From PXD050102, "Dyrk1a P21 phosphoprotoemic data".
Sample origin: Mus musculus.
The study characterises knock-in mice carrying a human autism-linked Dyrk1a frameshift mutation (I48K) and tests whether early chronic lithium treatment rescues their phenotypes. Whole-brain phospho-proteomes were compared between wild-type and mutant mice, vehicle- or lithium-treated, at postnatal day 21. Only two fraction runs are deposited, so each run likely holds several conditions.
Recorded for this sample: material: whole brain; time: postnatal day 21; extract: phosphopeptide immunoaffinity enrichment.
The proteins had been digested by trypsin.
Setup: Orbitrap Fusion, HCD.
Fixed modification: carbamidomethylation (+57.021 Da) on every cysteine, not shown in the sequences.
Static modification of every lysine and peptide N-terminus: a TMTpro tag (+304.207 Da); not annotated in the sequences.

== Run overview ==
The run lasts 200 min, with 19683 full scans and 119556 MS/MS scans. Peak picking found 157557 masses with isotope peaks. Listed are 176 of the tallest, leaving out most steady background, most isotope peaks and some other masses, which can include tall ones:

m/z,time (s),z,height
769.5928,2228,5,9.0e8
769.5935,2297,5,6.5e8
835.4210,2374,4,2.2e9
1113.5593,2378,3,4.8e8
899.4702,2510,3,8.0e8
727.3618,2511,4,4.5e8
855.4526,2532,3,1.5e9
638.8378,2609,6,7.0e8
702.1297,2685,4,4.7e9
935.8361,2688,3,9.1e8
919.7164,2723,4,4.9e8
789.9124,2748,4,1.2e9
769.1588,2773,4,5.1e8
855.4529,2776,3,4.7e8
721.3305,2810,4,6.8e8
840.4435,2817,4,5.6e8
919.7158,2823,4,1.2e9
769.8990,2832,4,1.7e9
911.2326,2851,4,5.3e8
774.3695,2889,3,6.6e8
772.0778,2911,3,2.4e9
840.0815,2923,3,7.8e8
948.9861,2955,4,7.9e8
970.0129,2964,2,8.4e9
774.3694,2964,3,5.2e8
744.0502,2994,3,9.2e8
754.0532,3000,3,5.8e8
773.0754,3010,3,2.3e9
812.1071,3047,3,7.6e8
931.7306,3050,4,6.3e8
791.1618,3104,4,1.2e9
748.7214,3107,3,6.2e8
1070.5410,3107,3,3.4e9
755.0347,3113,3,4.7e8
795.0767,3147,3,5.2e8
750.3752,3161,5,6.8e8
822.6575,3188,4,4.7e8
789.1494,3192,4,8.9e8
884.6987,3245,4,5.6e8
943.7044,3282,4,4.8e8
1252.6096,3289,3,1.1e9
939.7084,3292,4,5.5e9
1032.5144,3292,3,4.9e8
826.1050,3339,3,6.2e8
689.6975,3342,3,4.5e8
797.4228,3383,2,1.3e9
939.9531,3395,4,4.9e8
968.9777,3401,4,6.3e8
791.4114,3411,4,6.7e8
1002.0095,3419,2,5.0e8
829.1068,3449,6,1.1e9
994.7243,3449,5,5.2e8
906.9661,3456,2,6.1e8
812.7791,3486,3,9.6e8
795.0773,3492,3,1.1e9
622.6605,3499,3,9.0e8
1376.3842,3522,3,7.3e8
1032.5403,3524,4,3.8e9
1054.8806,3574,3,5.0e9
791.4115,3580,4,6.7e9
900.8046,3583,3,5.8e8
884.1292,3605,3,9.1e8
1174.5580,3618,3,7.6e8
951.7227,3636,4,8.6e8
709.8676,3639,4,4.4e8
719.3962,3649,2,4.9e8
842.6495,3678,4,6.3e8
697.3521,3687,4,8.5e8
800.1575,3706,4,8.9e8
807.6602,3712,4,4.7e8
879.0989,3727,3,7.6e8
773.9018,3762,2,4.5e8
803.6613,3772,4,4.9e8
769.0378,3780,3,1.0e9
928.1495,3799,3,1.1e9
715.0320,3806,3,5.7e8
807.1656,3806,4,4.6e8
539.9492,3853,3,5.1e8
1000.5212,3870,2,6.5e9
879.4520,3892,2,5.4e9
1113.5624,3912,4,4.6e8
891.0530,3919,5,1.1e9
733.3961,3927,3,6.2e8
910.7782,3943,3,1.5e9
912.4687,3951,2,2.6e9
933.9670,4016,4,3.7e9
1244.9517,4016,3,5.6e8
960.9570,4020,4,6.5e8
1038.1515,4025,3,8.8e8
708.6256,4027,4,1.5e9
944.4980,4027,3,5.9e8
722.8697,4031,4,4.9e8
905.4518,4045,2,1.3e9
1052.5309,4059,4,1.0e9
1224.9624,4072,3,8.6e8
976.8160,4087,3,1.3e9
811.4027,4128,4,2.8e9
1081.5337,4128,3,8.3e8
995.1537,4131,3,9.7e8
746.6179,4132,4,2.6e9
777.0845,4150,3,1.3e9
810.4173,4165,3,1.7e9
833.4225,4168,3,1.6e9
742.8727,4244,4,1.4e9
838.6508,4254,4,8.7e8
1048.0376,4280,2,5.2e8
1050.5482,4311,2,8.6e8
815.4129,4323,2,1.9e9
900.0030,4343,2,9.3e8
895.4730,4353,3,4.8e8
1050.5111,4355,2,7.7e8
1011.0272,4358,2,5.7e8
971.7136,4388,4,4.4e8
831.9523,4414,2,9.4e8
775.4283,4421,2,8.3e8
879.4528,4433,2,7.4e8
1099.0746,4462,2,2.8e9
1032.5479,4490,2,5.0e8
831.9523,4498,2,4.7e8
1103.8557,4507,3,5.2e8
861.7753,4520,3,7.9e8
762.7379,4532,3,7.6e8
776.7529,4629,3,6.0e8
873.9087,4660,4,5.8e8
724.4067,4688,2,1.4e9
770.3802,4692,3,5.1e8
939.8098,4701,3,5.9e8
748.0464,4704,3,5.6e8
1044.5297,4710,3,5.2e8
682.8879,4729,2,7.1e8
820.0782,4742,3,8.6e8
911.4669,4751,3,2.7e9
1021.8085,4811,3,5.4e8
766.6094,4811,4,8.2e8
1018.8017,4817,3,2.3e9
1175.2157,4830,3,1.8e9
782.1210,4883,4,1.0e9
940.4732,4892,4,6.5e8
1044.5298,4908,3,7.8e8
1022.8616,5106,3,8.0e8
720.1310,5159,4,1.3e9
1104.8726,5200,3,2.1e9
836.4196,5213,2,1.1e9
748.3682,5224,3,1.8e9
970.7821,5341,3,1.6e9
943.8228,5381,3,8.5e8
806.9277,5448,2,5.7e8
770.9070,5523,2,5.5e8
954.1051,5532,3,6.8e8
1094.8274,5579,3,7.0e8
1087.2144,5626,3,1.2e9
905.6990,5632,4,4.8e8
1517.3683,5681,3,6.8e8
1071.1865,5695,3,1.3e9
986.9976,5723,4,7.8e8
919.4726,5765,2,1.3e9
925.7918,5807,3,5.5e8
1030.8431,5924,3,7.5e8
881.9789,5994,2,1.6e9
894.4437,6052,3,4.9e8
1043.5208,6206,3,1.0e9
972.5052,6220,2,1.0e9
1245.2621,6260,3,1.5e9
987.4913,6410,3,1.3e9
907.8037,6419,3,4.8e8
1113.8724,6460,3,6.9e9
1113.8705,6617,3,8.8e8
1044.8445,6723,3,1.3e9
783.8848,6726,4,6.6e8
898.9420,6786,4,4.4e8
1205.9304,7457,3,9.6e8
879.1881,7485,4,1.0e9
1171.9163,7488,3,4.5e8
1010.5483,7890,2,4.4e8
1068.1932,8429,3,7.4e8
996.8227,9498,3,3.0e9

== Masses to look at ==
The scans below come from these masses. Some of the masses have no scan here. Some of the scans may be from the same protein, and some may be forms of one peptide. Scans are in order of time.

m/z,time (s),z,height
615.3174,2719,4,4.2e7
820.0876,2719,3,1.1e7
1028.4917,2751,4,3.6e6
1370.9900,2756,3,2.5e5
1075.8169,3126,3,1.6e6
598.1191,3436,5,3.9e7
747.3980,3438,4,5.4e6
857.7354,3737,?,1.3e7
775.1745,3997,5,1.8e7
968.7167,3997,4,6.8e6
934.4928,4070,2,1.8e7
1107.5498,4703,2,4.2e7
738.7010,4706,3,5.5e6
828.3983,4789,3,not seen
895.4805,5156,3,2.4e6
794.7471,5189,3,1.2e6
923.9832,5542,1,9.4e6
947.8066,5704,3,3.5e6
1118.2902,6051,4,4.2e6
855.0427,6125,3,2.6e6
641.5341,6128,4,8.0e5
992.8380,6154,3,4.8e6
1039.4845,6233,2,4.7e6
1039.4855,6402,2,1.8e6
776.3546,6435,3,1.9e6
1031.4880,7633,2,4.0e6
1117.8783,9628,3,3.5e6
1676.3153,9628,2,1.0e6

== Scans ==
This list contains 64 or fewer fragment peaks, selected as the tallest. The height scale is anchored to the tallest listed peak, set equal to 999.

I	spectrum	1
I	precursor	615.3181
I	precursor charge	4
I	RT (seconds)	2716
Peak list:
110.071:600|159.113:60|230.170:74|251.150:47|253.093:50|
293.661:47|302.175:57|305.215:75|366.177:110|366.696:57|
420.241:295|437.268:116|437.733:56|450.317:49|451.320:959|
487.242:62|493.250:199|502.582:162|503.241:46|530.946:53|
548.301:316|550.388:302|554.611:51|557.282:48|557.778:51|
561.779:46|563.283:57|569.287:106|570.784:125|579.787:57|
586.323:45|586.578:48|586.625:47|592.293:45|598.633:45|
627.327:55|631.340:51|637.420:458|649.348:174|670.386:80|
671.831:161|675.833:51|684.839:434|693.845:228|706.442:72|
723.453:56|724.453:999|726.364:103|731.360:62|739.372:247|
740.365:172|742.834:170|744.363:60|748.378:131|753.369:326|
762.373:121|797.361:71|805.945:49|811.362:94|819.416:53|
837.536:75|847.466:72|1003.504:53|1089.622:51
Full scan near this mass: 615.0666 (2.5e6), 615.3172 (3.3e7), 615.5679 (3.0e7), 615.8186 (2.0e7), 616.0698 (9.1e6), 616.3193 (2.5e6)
ID: DQTTS(ph)TTHIN(deam)HISSVK 90%
Source protein: Protein FAM171B (Fam171b, Q14CH0)
Fragment ions: 724.45 [y4]; 451.32 [y1]; 110.07 [immonium H]; 637.42 [y3]; 548.30 [b2]; 550.39 [y2]; 420.24 [b1]; 693.85 [b10-H3PO4++]; 649.35 [b3]; 742.83 [b10++]; 762.37 [b11-H3PO4++]; 366.18 [int. HIN(deam)]; 811.36 [b11++]; 670.39 [y9++]; 305.22 [tag ion]; 837.54 [y5]; 706.44 [y4-H2O]; 579.79 [b8-H3PO4++]; 819.42 [b5-H3PO4]; 1089.62 [y7]; 631.34 [b3-H2O]; 253.09 [int. N(deam)H]; 805.95 [y12-H3PO4++]; 251.15 [int. HI]

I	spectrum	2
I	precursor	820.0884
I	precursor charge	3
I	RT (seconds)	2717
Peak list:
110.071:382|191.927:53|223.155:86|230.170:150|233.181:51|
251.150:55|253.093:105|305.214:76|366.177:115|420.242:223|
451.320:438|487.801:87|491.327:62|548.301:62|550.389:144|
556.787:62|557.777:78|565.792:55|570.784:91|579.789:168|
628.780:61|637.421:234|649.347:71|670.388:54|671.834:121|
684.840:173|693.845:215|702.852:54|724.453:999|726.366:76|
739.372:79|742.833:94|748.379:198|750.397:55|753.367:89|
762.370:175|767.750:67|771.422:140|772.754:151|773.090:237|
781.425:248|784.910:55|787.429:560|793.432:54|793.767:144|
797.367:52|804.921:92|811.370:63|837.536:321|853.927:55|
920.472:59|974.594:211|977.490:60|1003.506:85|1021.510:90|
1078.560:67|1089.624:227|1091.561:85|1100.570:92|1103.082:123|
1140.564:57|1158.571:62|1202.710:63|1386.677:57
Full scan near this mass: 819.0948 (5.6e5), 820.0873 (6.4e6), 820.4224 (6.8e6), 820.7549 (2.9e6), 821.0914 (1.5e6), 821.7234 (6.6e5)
Same neutral mass as scan 1, at another charge and at about the same time. The peaks in common include that scan's b11++, y1, y2, y3, y4, y5, y7 and y9++.
ID: DQTTS(ph)TTHIN(deam)HISSVK 90%
Source protein: Protein FAM171B (Fam171b, Q14CH0)
Fragment ions: 724.45 [y4]; 787.43 [precursor-H3PO4+++]; 451.32 [y1]; 110.07 [immonium H]; 837.54 [y5]; 637.42 [y3]; 1089.62 [y7]; 420.24 [b1]; 693.85 [b10-H3PO4++]; 974.59 [y6]; 762.37 [b11-H3PO4++]; 579.79 [b8-H3PO4++]; 550.39 [y2]; 366.18 [int. HIN(deam)]; 253.09 [int. N(deam)H]; 742.83 [b10++]; 1021.51 [b7-H3PO4]; 487.80 [y6++]; 223.16 [int. HI-CO]; 305.21 [tag ion]; 649.35 [b3]; 1202.71 [y8]; 811.37 [b11++]; 1158.57 [b8-H3PO4]; 548.30 [b2]; 628.78 [b8++]; 920.47 [b6-H3PO4]; 1386.68 [b10-H3PO4]; 750.40 [b4]; 251.15 [int. HI]; 670.39 [y9++]

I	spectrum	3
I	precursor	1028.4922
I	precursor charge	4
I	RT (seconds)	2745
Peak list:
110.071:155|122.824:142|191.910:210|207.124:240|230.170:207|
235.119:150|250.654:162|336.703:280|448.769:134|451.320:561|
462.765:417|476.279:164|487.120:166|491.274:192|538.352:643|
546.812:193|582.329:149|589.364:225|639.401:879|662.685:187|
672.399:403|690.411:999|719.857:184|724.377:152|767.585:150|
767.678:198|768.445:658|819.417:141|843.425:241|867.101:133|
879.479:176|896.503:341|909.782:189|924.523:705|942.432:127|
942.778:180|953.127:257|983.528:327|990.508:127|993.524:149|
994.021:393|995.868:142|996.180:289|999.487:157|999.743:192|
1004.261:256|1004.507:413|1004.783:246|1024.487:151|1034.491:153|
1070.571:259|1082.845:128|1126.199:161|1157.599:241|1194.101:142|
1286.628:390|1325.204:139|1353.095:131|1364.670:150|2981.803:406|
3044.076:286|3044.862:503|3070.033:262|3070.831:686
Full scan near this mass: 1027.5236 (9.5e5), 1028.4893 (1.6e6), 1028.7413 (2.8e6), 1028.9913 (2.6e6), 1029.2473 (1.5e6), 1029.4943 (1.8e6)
ID: GNLTPHPAACDKDGQTDS(ph)AAEESSSQETSK 90%; alternatively GNLTPHPAACDKDGQT(ph)DSAAEESSSQETSK 5%
The site of the modification is ambiguous.
Source protein: Peregrin (Brpf1, B2RRD7)
Fragment ions for the leading candidate: 690.41 [b4]; 639.40 [y3]; 924.52 [b6]; 768.45 [y4]; 538.35 [y2]; 451.32 [y1]; 462.77 [b6++]; 672.40 [b4-H2O]; 896.50 [y5]; 983.53 [y6]; 1070.57 [y7]; 1157.60 [y8]; 207.12 [int. PH-CO]; 589.36 [b3]; 546.81 [b8++]; 662.69 [b13+++]; 719.86 [b11++]; 879.48 [y5-NH3]; 476.28 [b2]; 110.07 [immonium H]; 724.38 [b15+++]; 235.12 [int. PH]; 582.33 [b9++]; 993.52 [b13++]; 1194.10 [b17++]; 942.43 [b21+++]

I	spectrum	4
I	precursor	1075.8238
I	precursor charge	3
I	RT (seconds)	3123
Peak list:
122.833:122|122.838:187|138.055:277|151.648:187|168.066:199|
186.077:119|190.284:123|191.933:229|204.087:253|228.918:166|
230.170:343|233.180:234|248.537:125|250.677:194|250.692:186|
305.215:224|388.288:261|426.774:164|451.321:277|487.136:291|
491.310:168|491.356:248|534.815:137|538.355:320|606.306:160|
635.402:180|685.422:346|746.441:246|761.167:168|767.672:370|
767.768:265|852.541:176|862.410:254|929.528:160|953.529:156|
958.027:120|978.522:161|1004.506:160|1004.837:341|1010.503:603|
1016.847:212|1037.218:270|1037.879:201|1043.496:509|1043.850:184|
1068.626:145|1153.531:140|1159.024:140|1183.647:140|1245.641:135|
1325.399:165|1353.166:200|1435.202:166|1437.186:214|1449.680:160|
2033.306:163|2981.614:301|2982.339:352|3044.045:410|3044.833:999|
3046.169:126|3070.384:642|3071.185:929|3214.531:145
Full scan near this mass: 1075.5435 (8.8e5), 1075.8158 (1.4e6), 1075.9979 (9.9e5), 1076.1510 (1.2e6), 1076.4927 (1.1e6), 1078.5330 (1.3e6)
ID: KDTDDQES(ph)QHES(ph)EQDFSK 90%
Source protein: Potassium voltage-gated channel subfamily V member 1 (Kcnv1, Q8BZN2)
Fragment ions: 685.42 [y3]; 538.36 [y2]; 451.32 [y1]; 305.22 [tag ion]; 852.54 [b2]; 426.77 [b2++]; 1068.63 [b4]; 1183.65 [b5]; 534.82 [b4++]

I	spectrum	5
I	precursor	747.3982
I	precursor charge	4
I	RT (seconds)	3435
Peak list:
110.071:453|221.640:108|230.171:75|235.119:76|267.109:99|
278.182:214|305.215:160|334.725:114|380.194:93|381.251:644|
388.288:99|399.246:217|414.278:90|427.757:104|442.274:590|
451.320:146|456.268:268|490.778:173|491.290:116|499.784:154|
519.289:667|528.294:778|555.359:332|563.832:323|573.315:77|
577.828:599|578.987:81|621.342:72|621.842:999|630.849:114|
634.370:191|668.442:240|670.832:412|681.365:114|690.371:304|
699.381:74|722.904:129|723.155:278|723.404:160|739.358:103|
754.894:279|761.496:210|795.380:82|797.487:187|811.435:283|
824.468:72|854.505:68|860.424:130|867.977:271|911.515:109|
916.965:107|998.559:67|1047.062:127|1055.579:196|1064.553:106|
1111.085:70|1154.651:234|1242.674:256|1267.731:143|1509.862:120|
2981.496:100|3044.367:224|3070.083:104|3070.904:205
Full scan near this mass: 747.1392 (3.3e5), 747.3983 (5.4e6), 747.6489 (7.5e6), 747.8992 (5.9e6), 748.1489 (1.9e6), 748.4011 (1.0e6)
ID: HILEGGSGVIIEHPGEES(ph)PGRK 99%
Source protein: Protein FAM171B (Fam171b, Q14CH0)
Fragment ions: 621.84 [y9-H3PO4++]; 528.29 [b8++]; 519.29 [b8-H2O++]; 381.25 [y4++]; 577.83 [b9++]; 442.27 [b1]; 110.07 [immonium H]; 670.83 [y9++]; 555.36 [b2]; 690.37 [y10-H3PO4++]; 811.44 [y12-H3PO4++]; 754.89 [y11-H3PO4++]; 723.16 [precursor-H3PO4++++ M+1]; 867.98 [y13-H3PO4++]; 456.27 [b6++]; 1242.67 [y9-H3PO4]; 668.44 [b3]; 1154.65 [b9]; 399.25 [b4++]; 278.18 [b2++]; 761.50 [y4]; 1055.58 [b8]; 634.37 [b10++]; 797.49 [b4]; 490.78 [b7-H2O++]; 723.40 [precursor-H3PO4++++ M+2]; 305.22 [tag ion]; 499.78 [b7++]; 451.32 [y1]; 1267.73 [b10]; 860.42 [y12++]; 722.90 [precursor-H3PO4++++]; 1509.86 [b12]; 334.73 [b3++]; 221.64 [b1++]; 916.97 [y13++]; 1064.55 [b18-H3PO4++]; 427.76 [b5++]; 739.36 [y10++]; 267.11 [int. EH]; 380.19 [int. IEH]; 414.28 [a1]; 573.32 [y8-H3PO4++]; 235.12 [int. HP]; 1111.09 [y19-H3PO4++]; 854.51 [b5]; 998.56 [b7]

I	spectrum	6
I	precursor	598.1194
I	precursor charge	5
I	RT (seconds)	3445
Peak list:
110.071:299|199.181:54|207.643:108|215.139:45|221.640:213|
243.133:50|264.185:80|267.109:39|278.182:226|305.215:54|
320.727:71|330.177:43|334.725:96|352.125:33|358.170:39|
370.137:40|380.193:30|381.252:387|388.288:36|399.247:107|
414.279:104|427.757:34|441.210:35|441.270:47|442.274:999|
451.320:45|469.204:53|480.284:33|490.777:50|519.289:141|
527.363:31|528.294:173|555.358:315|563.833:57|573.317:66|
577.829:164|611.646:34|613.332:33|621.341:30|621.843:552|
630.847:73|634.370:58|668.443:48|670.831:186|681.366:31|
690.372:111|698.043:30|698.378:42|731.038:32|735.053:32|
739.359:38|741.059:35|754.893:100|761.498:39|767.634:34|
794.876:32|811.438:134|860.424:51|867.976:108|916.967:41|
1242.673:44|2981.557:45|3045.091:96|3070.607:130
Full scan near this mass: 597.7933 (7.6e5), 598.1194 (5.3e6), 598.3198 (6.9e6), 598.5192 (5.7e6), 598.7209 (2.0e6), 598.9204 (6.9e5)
Same neutral mass as scan 5, in a different charge state and at about the same time. The peaks in common include scan 5's b10++, y1, y4, y4++, y9++, y10++, y12++ and y13++.
ID: HILEGGSGVIIEHPGEES(ph)PGRK 99%
Source protein: Protein FAM171B (Fam171b, Q14CH0)
Fragment ions: 442.27 [b1]; 621.84 [y9-H3PO4++]; 381.25 [y4++]; 555.36 [b2]; 110.07 [immonium H]; 278.18 [b2++]; 221.64 [b1++]; 670.83 [y9++]; 528.29 [b8++]; 577.83 [b9++]; 519.29 [b8-H2O++]; 811.44 [y12-H3PO4++]; 690.37 [y10-H3PO4++]; 867.98 [y13-H3PO4++]; 399.25 [b4++]; 414.28 [a1]; 754.89 [y11-H3PO4++]; 334.73 [b3++]; 573.32 [y8-H3PO4++]; 634.37 [b10++]; 305.22 [tag ion]; 860.42 [y12++]; 490.78 [b7-H2O++]; 243.13 [int. LE]; 668.44 [b3]; 451.32 [y1]; 215.14 [int. LE-CO]; 1242.67 [y9-H3PO4]; 916.97 [y13++]; 267.11 [int. EH]; 761.50 [y4]; 739.36 [y10++]; 611.65 [y13+++]; 427.76 [b5++]; 480.28 [y6-H3PO4++]; 794.88 [y11-H2O++]; 527.36 [a2]; 380.19 [int. IEH]

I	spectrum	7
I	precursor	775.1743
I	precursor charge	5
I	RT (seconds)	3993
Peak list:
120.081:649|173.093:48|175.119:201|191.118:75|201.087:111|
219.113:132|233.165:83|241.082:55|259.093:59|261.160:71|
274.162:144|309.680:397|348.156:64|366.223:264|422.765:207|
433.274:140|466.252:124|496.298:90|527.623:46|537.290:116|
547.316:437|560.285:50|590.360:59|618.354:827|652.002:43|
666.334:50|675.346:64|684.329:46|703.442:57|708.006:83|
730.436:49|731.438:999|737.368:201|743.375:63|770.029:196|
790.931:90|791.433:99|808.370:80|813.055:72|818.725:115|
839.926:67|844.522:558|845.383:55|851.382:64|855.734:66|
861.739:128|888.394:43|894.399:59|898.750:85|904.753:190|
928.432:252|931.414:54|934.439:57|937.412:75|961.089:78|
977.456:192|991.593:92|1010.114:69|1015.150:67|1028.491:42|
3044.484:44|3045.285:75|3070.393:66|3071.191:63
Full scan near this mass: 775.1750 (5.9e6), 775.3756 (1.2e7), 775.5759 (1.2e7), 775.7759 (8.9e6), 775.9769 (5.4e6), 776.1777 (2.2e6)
ID: QNALLFAEEEDGEAGAEDKRS(ph)QEEAPGHR 99%
Source protein: Neurosecretory protein VGF (Vgf, Q0VGU4)
Fragment ions: 731.44 [b4]; 618.35 [b3]; 120.08 [immonium F]; 844.52 [b5]; 547.32 [b2]; 175.12 [y1]; 770.03 [y18+++]; 433.27 [b1]; 219.11 [int. FA]; 466.25 [y4]; 537.29 [y5]; 201.09 [int. AE]; 791.43 [y11-H3PO4++ M+1]; 991.59 [b6]; 790.93 [y11-H3PO4++]; 708.01 [y16+++]; 233.17 [int. LF-CO]; 808.37 [y19+++]; 961.09 [y23+++]; 937.41 [y22+++]; 191.12 [int. FA-CO]; 261.16 [int. LF]; 1010.11 [y24+++]; 839.93 [y11++]; 851.38 [y20+++]; 348.16 [int. FAE]; 259.09 [int. EE]; 894.40 [y21+++]; 590.36 [a3]; 703.44 [a4]; 241.08 [int. EE-H2O]; 560.29 [y11+++]; 666.33 [y6]; 173.09 [int. AE-CO]; 684.33 [y15+++]

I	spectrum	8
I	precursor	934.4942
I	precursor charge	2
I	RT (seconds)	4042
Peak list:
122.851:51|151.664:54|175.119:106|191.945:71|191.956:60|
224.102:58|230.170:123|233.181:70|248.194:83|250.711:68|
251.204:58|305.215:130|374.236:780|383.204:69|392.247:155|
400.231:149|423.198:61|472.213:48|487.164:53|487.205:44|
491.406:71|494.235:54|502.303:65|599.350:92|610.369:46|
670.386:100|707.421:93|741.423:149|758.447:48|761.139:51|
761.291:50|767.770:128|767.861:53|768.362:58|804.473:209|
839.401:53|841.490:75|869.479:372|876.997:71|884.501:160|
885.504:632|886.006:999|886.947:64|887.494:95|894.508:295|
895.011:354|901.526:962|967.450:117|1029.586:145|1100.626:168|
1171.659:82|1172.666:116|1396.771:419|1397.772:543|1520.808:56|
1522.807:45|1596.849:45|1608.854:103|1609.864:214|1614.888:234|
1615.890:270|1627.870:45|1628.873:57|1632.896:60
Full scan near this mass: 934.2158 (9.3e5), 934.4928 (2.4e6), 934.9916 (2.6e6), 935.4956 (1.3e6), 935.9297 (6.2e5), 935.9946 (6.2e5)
ID: S(ph)PQAAQPPPPLPGAR 99%
Source protein: Potassium/sodium hyperpolarization-activated cyclic nucleotide-gated channel 4 (Hcn4, O70507)
Fragment ions: 886.01 [precursor-H3PO4++ M+1]; 901.53 [y9]; 885.50 [precursor-H3PO4++]; 1397.77 [y14 M+1]; 1396.77 [y14]; 869.48 [b6-H3PO4]; 804.47 [y8]; 1100.63 [y11]; 884.50 [y9-NH3]; 741.42 [b5-H3PO4]; 400.23 [y4]; 1029.59 [y10]; 305.22 [tag ion]; 967.45 [b6]; 1172.67 [y12 M+1]; 175.12 [y1]; 670.39 [b4-H3PO4]; 707.42 [y7]; 599.35 [b3-H3PO4]; 1171.66 [y12]; 383.20 [y4-NH3]; 502.30 [int. PPPPL]; 768.36 [b4]; 839.40 [b5]; 472.21 [b1]; 610.37 [y6]

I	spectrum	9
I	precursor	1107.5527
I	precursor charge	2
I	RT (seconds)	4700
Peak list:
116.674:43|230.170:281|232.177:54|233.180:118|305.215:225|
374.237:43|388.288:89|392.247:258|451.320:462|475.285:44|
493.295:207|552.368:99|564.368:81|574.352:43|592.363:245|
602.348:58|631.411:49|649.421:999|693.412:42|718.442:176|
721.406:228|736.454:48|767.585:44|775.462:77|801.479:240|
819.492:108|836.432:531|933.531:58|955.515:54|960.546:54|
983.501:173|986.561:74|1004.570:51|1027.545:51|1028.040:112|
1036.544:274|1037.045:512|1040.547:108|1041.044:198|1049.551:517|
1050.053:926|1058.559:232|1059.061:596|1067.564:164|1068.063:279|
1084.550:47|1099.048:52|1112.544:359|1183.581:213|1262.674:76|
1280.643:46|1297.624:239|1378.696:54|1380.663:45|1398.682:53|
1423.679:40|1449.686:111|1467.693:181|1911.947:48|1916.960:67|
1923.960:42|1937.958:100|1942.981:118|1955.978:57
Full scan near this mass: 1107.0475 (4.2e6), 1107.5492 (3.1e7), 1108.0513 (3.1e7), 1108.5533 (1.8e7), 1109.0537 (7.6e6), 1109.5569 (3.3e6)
ID: STVEDFEANTS(ph)PTK 90%; alternatively STVEDFEANT(ph)SPTK 5%
The site of the modification is ambiguous.
Source protein: Protein FAM171B (Fam171b, Q14CH0)
Fragment ions for the leading candidate: 649.42 [y3]; 836.43 [b5]; 451.32 [y1]; 1112.54 [b7]; 392.25 [b1]; 592.36 [b3]; 1297.62 [b9]; 1058.56 [precursor-H3PO4++]; 721.41 [b4]; 305.22 [tag ion]; 1183.58 [b8]; 493.30 [b2]; 1467.69 [b11-H3PO4]; 718.44 [y4-H3PO4]; 983.50 [b6]; 819.49 [y5-H3PO4]; 552.37 [y2]; 564.37 [a3]; 933.53 [y6-H3PO4]; 1398.68 [b10]; 1004.57 [y7-H3PO4]; 631.41 [y3-H2O]; 1084.55 [a7]; 1380.66 [b10-H2O]; 475.29 [b2-H2O]; 574.35 [b3-H2O]; 693.41 [a4]

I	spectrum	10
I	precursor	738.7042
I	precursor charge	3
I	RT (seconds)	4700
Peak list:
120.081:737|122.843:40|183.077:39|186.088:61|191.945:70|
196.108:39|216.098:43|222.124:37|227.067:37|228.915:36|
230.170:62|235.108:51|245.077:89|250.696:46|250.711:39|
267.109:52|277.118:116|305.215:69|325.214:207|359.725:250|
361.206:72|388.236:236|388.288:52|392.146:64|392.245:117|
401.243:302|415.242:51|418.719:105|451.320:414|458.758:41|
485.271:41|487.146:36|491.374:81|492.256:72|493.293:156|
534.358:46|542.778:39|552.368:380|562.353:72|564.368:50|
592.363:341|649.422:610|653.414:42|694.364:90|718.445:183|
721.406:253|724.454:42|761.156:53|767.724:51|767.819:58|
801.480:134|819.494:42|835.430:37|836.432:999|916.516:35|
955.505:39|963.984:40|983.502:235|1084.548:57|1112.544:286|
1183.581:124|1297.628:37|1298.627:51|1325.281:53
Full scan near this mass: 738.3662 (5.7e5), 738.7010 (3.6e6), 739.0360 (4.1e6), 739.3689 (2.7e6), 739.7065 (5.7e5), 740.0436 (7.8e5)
The same neutral mass as scan 9, at another charge and at about the same time. Recurring here: that scan's b5, b6, b7, b8, b9, y1, y2 and y3.
ID: STVEDFEANTS(ph)PTK 99%
Source protein: Protein FAM171B (Fam171b, Q14CH0)
Fragment ions: 836.43 [b5]; 120.08 [immonium F]; 649.42 [y3]; 451.32 [y1]; 552.37 [y2]; 592.36 [b3]; 1112.54 [b7]; 721.41 [b4]; 359.73 [y4-H3PO4++]; 983.50 [b6]; 325.21 [y3++]; 718.45 [y4-H3PO4]; 493.29 [b2]; 1183.58 [b8]; 392.25 [b1]; 277.12 [int. FE]; 245.08 [int. ED]; 305.22 [tag ion]; 392.15 [int. EDF]; 186.09 [int. AN]; 1084.55 [a7]; 1298.63 [b9 M+1]; 564.37 [a3]; 534.36 [y2-H2O]; 216.10 [int. NT]; 819.49 [y5-H3PO4]; 955.51 [a6]; 1297.63 [b9]; 227.07 [int. ED-H2O]

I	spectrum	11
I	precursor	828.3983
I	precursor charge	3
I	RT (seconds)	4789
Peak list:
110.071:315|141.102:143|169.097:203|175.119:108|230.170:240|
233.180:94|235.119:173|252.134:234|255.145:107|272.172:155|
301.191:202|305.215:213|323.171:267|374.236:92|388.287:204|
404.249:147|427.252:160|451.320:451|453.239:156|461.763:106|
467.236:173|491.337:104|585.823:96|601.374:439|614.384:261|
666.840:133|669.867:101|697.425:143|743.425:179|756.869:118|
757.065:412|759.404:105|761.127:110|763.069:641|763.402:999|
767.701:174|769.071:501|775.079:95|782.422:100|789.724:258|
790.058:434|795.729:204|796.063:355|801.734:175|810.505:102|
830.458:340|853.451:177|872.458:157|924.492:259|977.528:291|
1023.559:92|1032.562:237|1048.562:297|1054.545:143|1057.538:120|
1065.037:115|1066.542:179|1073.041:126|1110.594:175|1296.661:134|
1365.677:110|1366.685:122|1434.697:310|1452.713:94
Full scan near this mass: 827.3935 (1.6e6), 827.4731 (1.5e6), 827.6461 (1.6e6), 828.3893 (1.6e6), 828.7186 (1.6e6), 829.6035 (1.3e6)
ID: RAS(ph)PHSS(ph)GESVAAFSLYPR 90%
Source protein: Potassium/sodium hyperpolarization-activated cyclic nucleotide-gated channel 4 (Hcn4, O70507)
Fragment ions: 601.37 [b3-H3PO4]; 796.06 [precursor-H3PO4+++ M+1]; 110.07 [immonium H]; 924.49 [y8]; 305.22 [tag ion]; 795.73 [precursor-H3PO4+++]; 301.19 [b3-H3PO4++]; 853.45 [y7]; 1110.59 [y10]; 467.24 [b5++]; 272.17 [y2]; 1296.66 [y12]; 1366.69 [y13-H3PO4 M+1]; 1365.68 [y13-H3PO4]; 175.12 [y1]; 255.15 [y2-NH3]; 461.76 [b6-H3PO4++]; 782.42 [y6]; 1452.71 [y14-H3PO4]; 1023.56 [y9]

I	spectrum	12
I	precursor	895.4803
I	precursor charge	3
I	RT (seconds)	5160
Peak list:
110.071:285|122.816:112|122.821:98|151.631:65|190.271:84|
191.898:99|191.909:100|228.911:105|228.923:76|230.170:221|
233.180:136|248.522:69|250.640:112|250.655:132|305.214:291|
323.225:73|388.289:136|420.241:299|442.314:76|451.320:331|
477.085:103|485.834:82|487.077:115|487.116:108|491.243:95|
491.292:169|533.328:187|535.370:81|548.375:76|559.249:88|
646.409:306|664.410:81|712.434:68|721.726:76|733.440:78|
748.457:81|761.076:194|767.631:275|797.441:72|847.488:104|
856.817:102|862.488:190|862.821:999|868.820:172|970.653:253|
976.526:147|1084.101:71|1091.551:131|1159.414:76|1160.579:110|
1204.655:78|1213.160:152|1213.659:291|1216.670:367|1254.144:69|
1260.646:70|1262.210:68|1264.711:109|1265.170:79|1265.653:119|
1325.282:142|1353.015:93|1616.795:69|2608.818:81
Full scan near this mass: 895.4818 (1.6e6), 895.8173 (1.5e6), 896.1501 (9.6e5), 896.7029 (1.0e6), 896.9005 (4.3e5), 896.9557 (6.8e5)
ID: DLLSNEDS(ph)VEEVSKK 99%
Source protein: Sodium-dependent neutral amino acid transporter B(0)AT2 (Slc6a15, Q8BG16)
Fragment ions: 862.82 [precursor-H3PO4+++]; 451.32 [y1]; 646.41 [b3]; 420.24 [b1]; 305.21 [tag ion]; 970.65 [y3]; 533.33 [b2]; 976.53 [b6]; 1091.55 [b7]; 1160.58 [b8-H3PO4]; 847.49 [b5]; 485.83 [y3++]; 664.41 [y6++]; 748.46 [y8-H3PO4++]; 535.37 [y4++]; 733.44 [b4]; 442.31 [y2++]; 797.44 [y8++]; 1084.10 [y14-H3PO4++]; 1616.80 [b12-H3PO4]

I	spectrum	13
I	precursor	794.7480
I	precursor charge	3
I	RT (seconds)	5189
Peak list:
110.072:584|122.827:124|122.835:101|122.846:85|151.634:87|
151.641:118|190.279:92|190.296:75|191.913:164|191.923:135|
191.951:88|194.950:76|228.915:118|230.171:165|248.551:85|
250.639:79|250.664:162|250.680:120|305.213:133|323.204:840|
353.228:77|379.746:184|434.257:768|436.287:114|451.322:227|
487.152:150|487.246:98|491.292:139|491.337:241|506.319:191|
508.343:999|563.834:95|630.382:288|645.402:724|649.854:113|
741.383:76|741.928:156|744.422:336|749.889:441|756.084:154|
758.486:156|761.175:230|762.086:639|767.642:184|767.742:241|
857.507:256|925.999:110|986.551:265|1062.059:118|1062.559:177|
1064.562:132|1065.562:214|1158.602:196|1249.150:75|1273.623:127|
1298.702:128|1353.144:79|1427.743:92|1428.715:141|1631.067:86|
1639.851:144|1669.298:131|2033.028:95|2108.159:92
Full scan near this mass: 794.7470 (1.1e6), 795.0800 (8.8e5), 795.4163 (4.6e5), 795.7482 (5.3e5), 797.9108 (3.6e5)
ID: EPVNLEGDDAS(ph)LIHGK 99%
Source protein: Sodium-dependent neutral amino acid transporter B(0)AT2 (Slc6a15, Q8BG16)
Fragment ions: 508.34 [y2]; 323.20 [y3++]; 434.26 [b1]; 645.40 [y3]; 762.09 [precursor-H3PO4+++]; 110.07 [immonium H]; 744.42 [b4]; 630.38 [b3]; 986.55 [b6]; 857.51 [b5]; 451.32 [y1]; 1158.60 [b8]; 506.32 [y7-H3PO4++]; 379.75 [y4++]; 758.49 [y4]; 1639.85 [b13-H3PO4]; 305.21 [tag ion]; 1298.70 [y10-H3PO4]; 1273.62 [b9]; 436.29 [y5++]; 649.85 [y10-H3PO4++]; 926.00 [y15-H3PO4++]; 563.83 [y8-H3PO4++]; 1427.74 [y11-H3PO4]

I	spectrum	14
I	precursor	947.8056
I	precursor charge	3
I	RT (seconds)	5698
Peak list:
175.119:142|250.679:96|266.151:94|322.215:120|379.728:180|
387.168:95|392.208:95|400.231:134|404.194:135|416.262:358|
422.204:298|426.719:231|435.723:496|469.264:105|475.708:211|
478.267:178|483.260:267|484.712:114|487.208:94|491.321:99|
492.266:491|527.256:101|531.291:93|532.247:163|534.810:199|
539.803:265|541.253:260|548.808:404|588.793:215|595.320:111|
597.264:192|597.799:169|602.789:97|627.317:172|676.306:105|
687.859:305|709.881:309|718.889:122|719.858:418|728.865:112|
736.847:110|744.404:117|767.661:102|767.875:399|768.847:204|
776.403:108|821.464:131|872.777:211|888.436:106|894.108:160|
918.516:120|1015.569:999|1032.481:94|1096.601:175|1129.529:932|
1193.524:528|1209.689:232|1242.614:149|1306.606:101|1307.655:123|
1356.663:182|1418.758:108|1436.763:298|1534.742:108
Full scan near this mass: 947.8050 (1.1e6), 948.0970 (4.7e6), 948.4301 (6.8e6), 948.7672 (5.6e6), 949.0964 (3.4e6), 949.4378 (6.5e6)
ID: ASGS(ph)HGSLLLPPASS(ph)PPPPQVPQR 35%; alternatively ASGSHGS(ph)LLLPPASS(ph)PPPPQVPQR 25%; alternatively AS(ph)GSHGSLLLPPASS(ph)PPPPQVPQR 20%; alternatively ASGS(ph)HGSLLLPPAS(ph)SPPPPQVPQR 5%
The site of the modification is ambiguous.
Source protein: Potassium/sodium hyperpolarization-activated cyclic nucleotide-gated channel 4 (Hcn4, O70507), if the peptide is right
Fragment ions for the leading candidate: 1015.57 [y9]; 435.72 [b7-H3PO4++]; 492.27 [b8-H3PO4++]; 548.81 [b9-H3PO4++]; 767.88 [y14++]; 1436.76 [y14-H3PO4]; 541.25 [b8++]; 1209.69 [b10-H3PO4]; 588.79 [b9-H2O++]; 475.71 [b7-H2O++]; 1096.60 [b9-H3PO4]; 597.80 [b9++]; 532.25 [b8-H2O++]; 175.12 [y1]; 400.23 [y3]; 821.46 [y7]; 718.89 [y14-H3PO4++]; 918.52 [y8]; 484.71 [b7++]; 1534.74 [y14]; 392.21 [b6-H3PO4++]; 266.15 [int. PPA]

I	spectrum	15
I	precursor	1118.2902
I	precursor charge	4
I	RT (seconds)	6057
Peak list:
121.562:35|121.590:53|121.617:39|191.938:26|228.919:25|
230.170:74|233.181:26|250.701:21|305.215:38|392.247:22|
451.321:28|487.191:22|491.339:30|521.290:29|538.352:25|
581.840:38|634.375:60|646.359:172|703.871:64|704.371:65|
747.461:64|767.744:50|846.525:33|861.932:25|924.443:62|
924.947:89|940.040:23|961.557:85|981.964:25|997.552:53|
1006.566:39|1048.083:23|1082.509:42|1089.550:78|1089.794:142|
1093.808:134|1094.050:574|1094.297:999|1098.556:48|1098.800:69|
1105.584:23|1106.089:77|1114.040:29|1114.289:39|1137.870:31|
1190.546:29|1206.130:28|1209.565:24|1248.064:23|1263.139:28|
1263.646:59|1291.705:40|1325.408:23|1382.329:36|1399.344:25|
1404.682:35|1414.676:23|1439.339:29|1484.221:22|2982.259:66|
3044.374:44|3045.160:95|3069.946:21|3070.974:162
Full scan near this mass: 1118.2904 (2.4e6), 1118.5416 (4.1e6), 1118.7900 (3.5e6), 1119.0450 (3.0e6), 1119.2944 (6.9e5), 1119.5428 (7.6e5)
ID: SELIVDVQEEKDTDAEDGS(ph)EADDERPAWNSK 99%
Source protein: Sodium-dependent neutral amino acid transporter B(0)AT2 (Slc6a15, Q8BG16)
Fragment ions: 646.36 [y8++]; 924.95 [y14-H3PO4++ M+1]; 961.56 [b6]; 704.37 [y9++ M+1]; 703.87 [y9++]; 747.46 [b4]; 924.44 [y14-H3PO4++]; 634.38 [b3]; 1263.65 [b17++ M+1]; 997.55 [b12++]; 1291.71 [y8]; 1006.57 [y6]; 1114.29 [precursor-NH3++++ M+1]; 305.22 [tag ion]; 581.84 [y7++]; 846.53 [b5]; 1114.04 [precursor-NH3++++]; 521.29 [b2]; 1263.14 [b17++]; 451.32 [y1]; 981.96 [y15-H3PO4++]; 538.35 [y2]; 940.04 [b11++]; 1105.58 [b14++]; 1048.08 [b13++]; 392.25 [b1]

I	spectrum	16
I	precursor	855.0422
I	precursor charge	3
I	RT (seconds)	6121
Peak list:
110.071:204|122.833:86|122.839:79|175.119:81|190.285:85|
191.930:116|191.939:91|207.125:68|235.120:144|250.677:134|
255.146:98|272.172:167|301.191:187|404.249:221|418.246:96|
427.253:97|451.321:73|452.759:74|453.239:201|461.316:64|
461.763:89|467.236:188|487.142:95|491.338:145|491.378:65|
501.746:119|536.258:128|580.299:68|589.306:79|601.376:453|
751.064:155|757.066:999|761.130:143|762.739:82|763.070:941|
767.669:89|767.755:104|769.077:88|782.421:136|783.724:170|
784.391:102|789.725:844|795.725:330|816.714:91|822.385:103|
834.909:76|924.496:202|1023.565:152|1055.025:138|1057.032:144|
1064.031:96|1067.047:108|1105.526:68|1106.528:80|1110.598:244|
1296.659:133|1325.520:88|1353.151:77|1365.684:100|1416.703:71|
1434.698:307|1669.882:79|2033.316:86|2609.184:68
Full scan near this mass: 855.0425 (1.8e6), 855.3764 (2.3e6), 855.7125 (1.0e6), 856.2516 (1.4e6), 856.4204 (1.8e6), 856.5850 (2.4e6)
Relative to scan 11, this peptide measures about 79.93 Da heavier. Recurring here: that scan's b5++, y1, y2, y6, y8, y9, y10 and y12.
ID: RAS(ph)PHS(ph)S(ph)GESVAAFSLYPR 98%
Source protein: Potassium/sodium hyperpolarization-activated cyclic nucleotide-gated channel 4 (Hcn4, O70507)
Fragment ions: 601.38 [b3-H3PO4]; 1110.60 [y10]; 110.07 [immonium H]; 924.50 [y8]; 467.24 [b5++]; 301.19 [b3-H3PO4++]; 272.17 [y2]; 1023.57 [y9]; 782.42 [y6]; 1296.66 [y12]; 501.75 [b6-H3PO4++]; 822.39 [precursor-H3PO4+++]; 1365.68 [y13-H3PO4]; 255.15 [y2-NH3]; 418.25 [b5-H3PO4++]; 175.12 [y1]; 461.32 [b1]

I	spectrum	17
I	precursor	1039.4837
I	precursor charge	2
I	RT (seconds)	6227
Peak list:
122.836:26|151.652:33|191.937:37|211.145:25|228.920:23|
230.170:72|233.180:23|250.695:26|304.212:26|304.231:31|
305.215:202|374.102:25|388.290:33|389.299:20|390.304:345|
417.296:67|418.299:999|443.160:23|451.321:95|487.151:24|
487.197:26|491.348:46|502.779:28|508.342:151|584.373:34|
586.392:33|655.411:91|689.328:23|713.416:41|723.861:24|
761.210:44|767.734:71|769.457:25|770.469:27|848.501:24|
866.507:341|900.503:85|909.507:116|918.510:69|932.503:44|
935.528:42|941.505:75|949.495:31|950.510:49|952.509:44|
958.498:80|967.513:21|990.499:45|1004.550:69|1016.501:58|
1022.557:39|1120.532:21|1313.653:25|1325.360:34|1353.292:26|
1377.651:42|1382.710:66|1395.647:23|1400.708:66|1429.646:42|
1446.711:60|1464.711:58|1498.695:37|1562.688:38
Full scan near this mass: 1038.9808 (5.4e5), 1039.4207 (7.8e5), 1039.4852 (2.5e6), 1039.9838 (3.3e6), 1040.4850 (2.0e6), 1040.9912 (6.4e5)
ID: IPS(ph)EM(ox)SS(ph)PNFGK 95%
Source protein: Sodium-dependent neutral amino acid transporter B(0)AT2 (Slc6a15, Q8BG16)
Fragment ions: 418.30 [b1]; 390.30 [a1]; 866.51 [y5]; 305.22 [tag ion]; 508.34 [y2]; 451.32 [y1]; 655.41 [y3]; 990.50 [precursor-H3PO4++]; 935.53 [y6-H3PO4]; 713.42 [b4-H3PO4]; 1022.56 [y7-H3PO4]; 1562.69 [y11-H3PO4]; 584.37 [b3-H3PO4]; 769.46 [y4]; 1120.53 [y7]

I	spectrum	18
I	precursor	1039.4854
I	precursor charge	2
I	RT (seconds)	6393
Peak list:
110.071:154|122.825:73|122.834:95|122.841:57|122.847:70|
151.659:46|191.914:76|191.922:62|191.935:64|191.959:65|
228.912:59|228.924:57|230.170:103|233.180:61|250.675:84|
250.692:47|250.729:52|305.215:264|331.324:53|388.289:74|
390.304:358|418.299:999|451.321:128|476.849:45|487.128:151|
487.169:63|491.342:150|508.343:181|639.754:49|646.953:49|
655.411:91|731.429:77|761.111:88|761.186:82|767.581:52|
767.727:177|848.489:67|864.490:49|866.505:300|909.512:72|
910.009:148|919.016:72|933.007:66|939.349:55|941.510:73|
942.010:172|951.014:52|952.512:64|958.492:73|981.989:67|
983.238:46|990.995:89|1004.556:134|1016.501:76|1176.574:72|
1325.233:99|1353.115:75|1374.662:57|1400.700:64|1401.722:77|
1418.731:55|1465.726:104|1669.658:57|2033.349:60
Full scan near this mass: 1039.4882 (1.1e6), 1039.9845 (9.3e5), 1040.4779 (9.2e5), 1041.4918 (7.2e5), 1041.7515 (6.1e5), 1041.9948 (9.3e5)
Same precursor as scan 17, but 3 min later. A modification may sit on another residue here, which would move the fragments between the two sites. Shared peaks include that scan's b1, y1, y2, y3 and y5.
ID: IPSEM(ox)S(ph)S(ph)PNFGK 95%
Source protein: Sodium-dependent neutral amino acid transporter B(0)AT2 (Slc6a15, Q8BG16)
Fragment ions: 418.30 [b1]; 390.30 [a1]; 866.51 [y5]; 305.22 [tag ion]; 508.34 [y2]; 451.32 [y1]; 655.41 [y3]; 731.43 [b4]

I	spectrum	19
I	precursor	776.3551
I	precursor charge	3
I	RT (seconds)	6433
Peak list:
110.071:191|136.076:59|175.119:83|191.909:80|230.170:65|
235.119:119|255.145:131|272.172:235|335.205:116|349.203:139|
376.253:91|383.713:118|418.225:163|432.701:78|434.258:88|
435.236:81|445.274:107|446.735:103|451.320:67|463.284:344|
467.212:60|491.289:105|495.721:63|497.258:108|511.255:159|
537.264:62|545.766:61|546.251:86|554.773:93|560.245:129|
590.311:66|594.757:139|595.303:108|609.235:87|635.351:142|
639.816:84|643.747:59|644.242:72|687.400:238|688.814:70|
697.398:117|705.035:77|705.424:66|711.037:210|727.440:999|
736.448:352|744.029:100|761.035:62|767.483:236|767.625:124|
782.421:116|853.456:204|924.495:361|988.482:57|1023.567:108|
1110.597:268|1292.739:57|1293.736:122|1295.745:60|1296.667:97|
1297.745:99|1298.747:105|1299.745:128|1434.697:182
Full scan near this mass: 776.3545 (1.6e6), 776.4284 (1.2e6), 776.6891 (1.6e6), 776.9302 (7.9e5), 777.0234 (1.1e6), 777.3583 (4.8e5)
Relative to scan 11, this peptide measures about 156.13 Da lighter. Recurring here: that scan's y1, y2, y6, y7, y8, y9, y10 and y12.
ID: ASPHS(ph)S(ph)GESVAAFSLYPR 99%
Source protein: Potassium/sodium hyperpolarization-activated cyclic nucleotide-gated channel 4 (Hcn4, O70507)
Fragment ions: 924.50 [y8]; 463.28 [b2]; 1110.60 [y10]; 272.17 [y2]; 853.46 [y7]; 110.07 [immonium H]; 418.23 [y7-H2O++]; 511.26 [int. FSLY]; 635.35 [y5]; 349.20 [b4++]; 255.15 [y2-NH3]; 560.25 [b8-H3PO4++]; 235.12 [int. PH]; 383.71 [b5-H3PO4++]; 697.40 [b4]; 782.42 [y6]; 1023.57 [y9]; 445.27 [b2-H2O]; 1296.67 [y12]; 376.25 [b1]; 609.24 [b8++]; 175.12 [y1]; 435.24 [y3]; 432.70 [b5++]; 688.81 [b11-H3PO4++]; 495.72 [b7-H3PO4++]; 467.21 [b6-H3PO4++]; 643.75 [b9-H2O++]; 136.08 [immonium Y]

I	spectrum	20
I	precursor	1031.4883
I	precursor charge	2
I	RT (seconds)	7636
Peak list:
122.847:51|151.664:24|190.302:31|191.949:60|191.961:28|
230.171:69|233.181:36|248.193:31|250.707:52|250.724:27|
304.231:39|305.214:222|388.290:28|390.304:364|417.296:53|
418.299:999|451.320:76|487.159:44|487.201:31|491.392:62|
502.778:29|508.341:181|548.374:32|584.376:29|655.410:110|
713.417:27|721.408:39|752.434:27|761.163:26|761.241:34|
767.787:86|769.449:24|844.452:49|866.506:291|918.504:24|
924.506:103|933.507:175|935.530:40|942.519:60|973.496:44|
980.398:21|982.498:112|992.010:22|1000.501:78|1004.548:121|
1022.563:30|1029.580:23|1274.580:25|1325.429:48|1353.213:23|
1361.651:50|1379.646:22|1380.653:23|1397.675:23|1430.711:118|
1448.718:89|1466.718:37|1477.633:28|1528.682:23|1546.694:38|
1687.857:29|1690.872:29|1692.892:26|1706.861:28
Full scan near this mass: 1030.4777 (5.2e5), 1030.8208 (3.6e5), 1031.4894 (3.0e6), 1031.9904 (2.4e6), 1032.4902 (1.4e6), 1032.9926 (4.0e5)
Relative to scan 17, the neutral mass is about 15.99 Da lighter. Recurring here: that scan's b1, y1, y2, y3, y4 and y5.
ID: IPS(ph)EMSS(ph)PNFGK 95%
Source protein: Sodium-dependent neutral amino acid transporter B(0)AT2 (Slc6a15, Q8BG16)
Fragment ions: 418.30 [b1]; 390.30 [a1]; 866.51 [y5]; 305.21 [tag ion]; 508.34 [y2]; 982.50 [precursor-H3PO4++]; 655.41 [y3]; 451.32 [y1]; 844.45 [b5-H3PO4]; 935.53 [y6-H3PO4]; 1546.69 [y11-H3PO4]; 1022.56 [y7-H3PO4]; 584.38 [b3-H3PO4]; 713.42 [b4-H3PO4]; 752.43 [y4-NH3]; 769.45 [y4]

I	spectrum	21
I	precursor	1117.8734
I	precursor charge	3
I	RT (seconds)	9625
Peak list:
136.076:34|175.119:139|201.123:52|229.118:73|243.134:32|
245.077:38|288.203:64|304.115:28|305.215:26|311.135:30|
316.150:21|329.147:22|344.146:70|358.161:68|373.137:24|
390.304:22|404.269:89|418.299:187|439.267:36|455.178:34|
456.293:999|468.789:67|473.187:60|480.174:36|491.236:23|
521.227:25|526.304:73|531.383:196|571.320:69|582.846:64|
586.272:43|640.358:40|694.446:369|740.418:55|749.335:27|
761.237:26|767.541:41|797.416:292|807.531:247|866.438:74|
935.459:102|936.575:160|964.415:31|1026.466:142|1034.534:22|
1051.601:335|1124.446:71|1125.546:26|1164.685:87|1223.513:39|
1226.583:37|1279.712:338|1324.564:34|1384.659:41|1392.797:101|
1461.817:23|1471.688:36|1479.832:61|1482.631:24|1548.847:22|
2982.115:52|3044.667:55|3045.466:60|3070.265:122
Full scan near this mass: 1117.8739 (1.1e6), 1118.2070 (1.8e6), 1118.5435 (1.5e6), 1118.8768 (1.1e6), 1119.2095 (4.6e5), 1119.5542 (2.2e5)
ID: ILYLEDLDLSSSESGTTVCS(ph)PEDPALR 99%
Source protein: Protein FAM171B (Fam171b, Q14CH0)
Fragment ions: 456.29 [y4]; 694.45 [b3]; 1279.71 [b8]; 1051.60 [b6]; 797.42 [y7]; 807.53 [b4]; 531.38 [b2]; 418.30 [b1]; 936.58 [b5]; 1026.47 [y9-H3PO4]; 175.12 [y1]; 1392.80 [b9]; 1164.69 [b7]; 866.44 [y8-H3PO4]; 229.12 [int. DL]; 1124.45 [y9]; 344.15 [int. DLD]; 571.32 [y5]; 358.16 [int. LED]; 288.20 [y2]; 1479.83 [b10]; 473.19 [int. EDLD]; 201.12 [int. LS]; 1384.66 [y13-H3PO4]; 1223.51 [y10]; 245.08 [int. ED]; 1226.58 [y11-H3PO4]; 1471.69 [y14-H3PO4]; 439.27 [y4-NH3]; 1324.56 [y11]; 136.08 [immonium Y]; 243.13 [int. LE]; 964.42 [y8]; 304.12 [int. SSE]; 305.22 [tag ion]; 1125.55 [y10-H3PO4]; 521.23 [int. YLED]; 1482.63 [y13]; 1461.82 [b10-H2O]; 1548.85 [b11-H2O]; 390.30 [a1]; 316.15 [int. DLS]

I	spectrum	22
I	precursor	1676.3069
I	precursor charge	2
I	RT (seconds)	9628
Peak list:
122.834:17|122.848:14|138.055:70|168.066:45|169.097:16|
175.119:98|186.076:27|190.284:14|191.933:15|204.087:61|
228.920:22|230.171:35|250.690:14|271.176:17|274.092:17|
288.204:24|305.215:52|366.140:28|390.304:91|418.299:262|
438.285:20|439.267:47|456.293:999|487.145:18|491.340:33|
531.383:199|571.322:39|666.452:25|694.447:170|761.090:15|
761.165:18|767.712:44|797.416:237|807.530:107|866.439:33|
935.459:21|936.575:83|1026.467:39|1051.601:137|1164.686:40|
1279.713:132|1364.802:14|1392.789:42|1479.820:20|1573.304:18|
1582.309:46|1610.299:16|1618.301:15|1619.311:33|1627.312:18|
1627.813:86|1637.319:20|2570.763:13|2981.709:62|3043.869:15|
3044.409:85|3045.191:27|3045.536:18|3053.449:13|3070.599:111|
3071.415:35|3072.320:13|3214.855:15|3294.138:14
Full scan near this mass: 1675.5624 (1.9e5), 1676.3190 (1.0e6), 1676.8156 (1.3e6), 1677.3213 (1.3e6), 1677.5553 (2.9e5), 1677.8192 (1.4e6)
Same neutral mass as scan 21, at another charge and at about the same time. Recurring here: that scan's b8, b9, b10, y1, y2, y4, y5 and y7.
ID: ILYLEDLDLSSSESGTTVCS(ph)PEDPALR 98%
Source protein: Protein FAM171B (Fam171b, Q14CH0)
Fragment ions: 456.29 [y4]; 418.30 [b1]; 797.42 [y7]; 531.38 [b2]; 694.45 [b3]; 1051.60 [b6]; 1279.71 [b8]; 807.53 [b4]; 175.12 [y1]; 390.30 [a1]; 936.58 [b5]; 305.22 [tag ion]; 439.27 [y4-NH3]; 1392.79 [b9]; 1164.69 [b7]; 1026.47 [y9-H3PO4]; 571.32 [y5]; 866.44 [y8-H3PO4]; 666.45 [a3]; 288.20 [y2]; 438.29 [y4-H2O]; 1479.82 [b10]; 1627.31 [precursor-H3PO4++]; 271.18 [y2-NH3]; 169.10 [int. PA]; 1364.80 [a9]

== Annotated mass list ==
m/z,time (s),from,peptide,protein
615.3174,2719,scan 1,DQTTS(ph)TTHIN(deam)HISSVK,Fam171b
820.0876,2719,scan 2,DQTTS(ph)TTHIN(deam)HISSVK,Fam171b
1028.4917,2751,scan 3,GNLTPHPAACDKDGQTDS(ph)AAEESSSQETSK (site uncertain),Brpf1
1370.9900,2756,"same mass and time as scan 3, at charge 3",GNLTPHPAACDKDGQTDS(ph)AAEESSSQETSK (site uncertain),Brpf1
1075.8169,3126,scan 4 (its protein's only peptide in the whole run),KDTDDQES(ph)QHES(ph)EQDFSK,Kcnv1 (rests on one peptide)
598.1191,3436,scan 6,HILEGGSGVIIEHPGEES(ph)PGRK,Fam171b
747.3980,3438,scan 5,HILEGGSGVIIEHPGEES(ph)PGRK,Fam171b
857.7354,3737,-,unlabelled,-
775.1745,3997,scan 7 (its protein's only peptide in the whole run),QNALLFAEEEDGEAGAEDKRS(ph)QEEAPGHR,Vgf (rests on one peptide)
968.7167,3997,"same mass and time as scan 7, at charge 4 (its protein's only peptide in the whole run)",QNALLFAEEEDGEAGAEDKRS(ph)QEEAPGHR,Vgf (rests on one peptide)
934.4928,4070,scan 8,S(ph)PQAAQPPPPLPGAR,Hcn4
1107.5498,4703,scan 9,STVEDFEANTS(ph)PTK (site uncertain),Fam171b
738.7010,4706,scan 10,STVEDFEANTS(ph)PTK,Fam171b
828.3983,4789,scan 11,RAS(ph)PHSS(ph)GESVAAFSLYPR,Hcn4
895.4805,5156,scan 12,DLLSNEDS(ph)VEEVSKK,Slc6a15
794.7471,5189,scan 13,EPVNLEGDDAS(ph)LIHGK,Slc6a15
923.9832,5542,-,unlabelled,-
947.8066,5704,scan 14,ASGS(ph)HGSLLLPPASS(ph)PPPPQVPQR (only a guess),"Hcn4, if the peptide is right"
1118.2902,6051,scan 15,SELIVDVQEEKDTDAEDGS(ph)EADDERPAWNSK,Slc6a15
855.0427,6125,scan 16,RAS(ph)PHS(ph)S(ph)GESVAAFSLYPR,Hcn4
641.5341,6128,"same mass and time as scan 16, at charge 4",RAS(ph)PHS(ph)S(ph)GESVAAFSLYPR,Hcn4
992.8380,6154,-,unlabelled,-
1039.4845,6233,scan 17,IPS(ph)EM(ox)SS(ph)PNFGK,Slc6a15
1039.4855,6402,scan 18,IPSEM(ox)S(ph)S(ph)PNFGK,Slc6a15
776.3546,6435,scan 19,ASPHS(ph)S(ph)GESVAAFSLYPR,Hcn4
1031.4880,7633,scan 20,IPS(ph)EMSS(ph)PNFGK,Slc6a15
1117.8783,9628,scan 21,ILYLEDLDLSSSESGTTVCS(ph)PEDPALR,Fam171b
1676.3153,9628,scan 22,ILYLEDLDLSSSESGTTVCS(ph)PEDPALR,Fam171b

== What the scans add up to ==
- Scans 1, 2, 5, 6, 9, 10, 21 and 22: 4 peptides of Protein FAM171B (Fam171b, Q14CH0). These scans cover residues 401-416 and 733-795 of its 825 residues.
- Scans 8, 11, 16 and 19: 3 peptides of Potassium/sodium hyperpolarization-activated cyclic nucleotide-gated channel 4 (Hcn4, O70507). These scans cover residues 936-950 and 1103-1121 of its 1201 residues. Scan 14 may belong here too.
- Scans 12, 13, 15, 17, 18 and 20: 4 peptides of Sodium-dependent neutral amino acid transporter B(0)AT2 (Slc6a15, Q8BG16). These scans cover residues 22-67 and 665-692 of its 729 residues.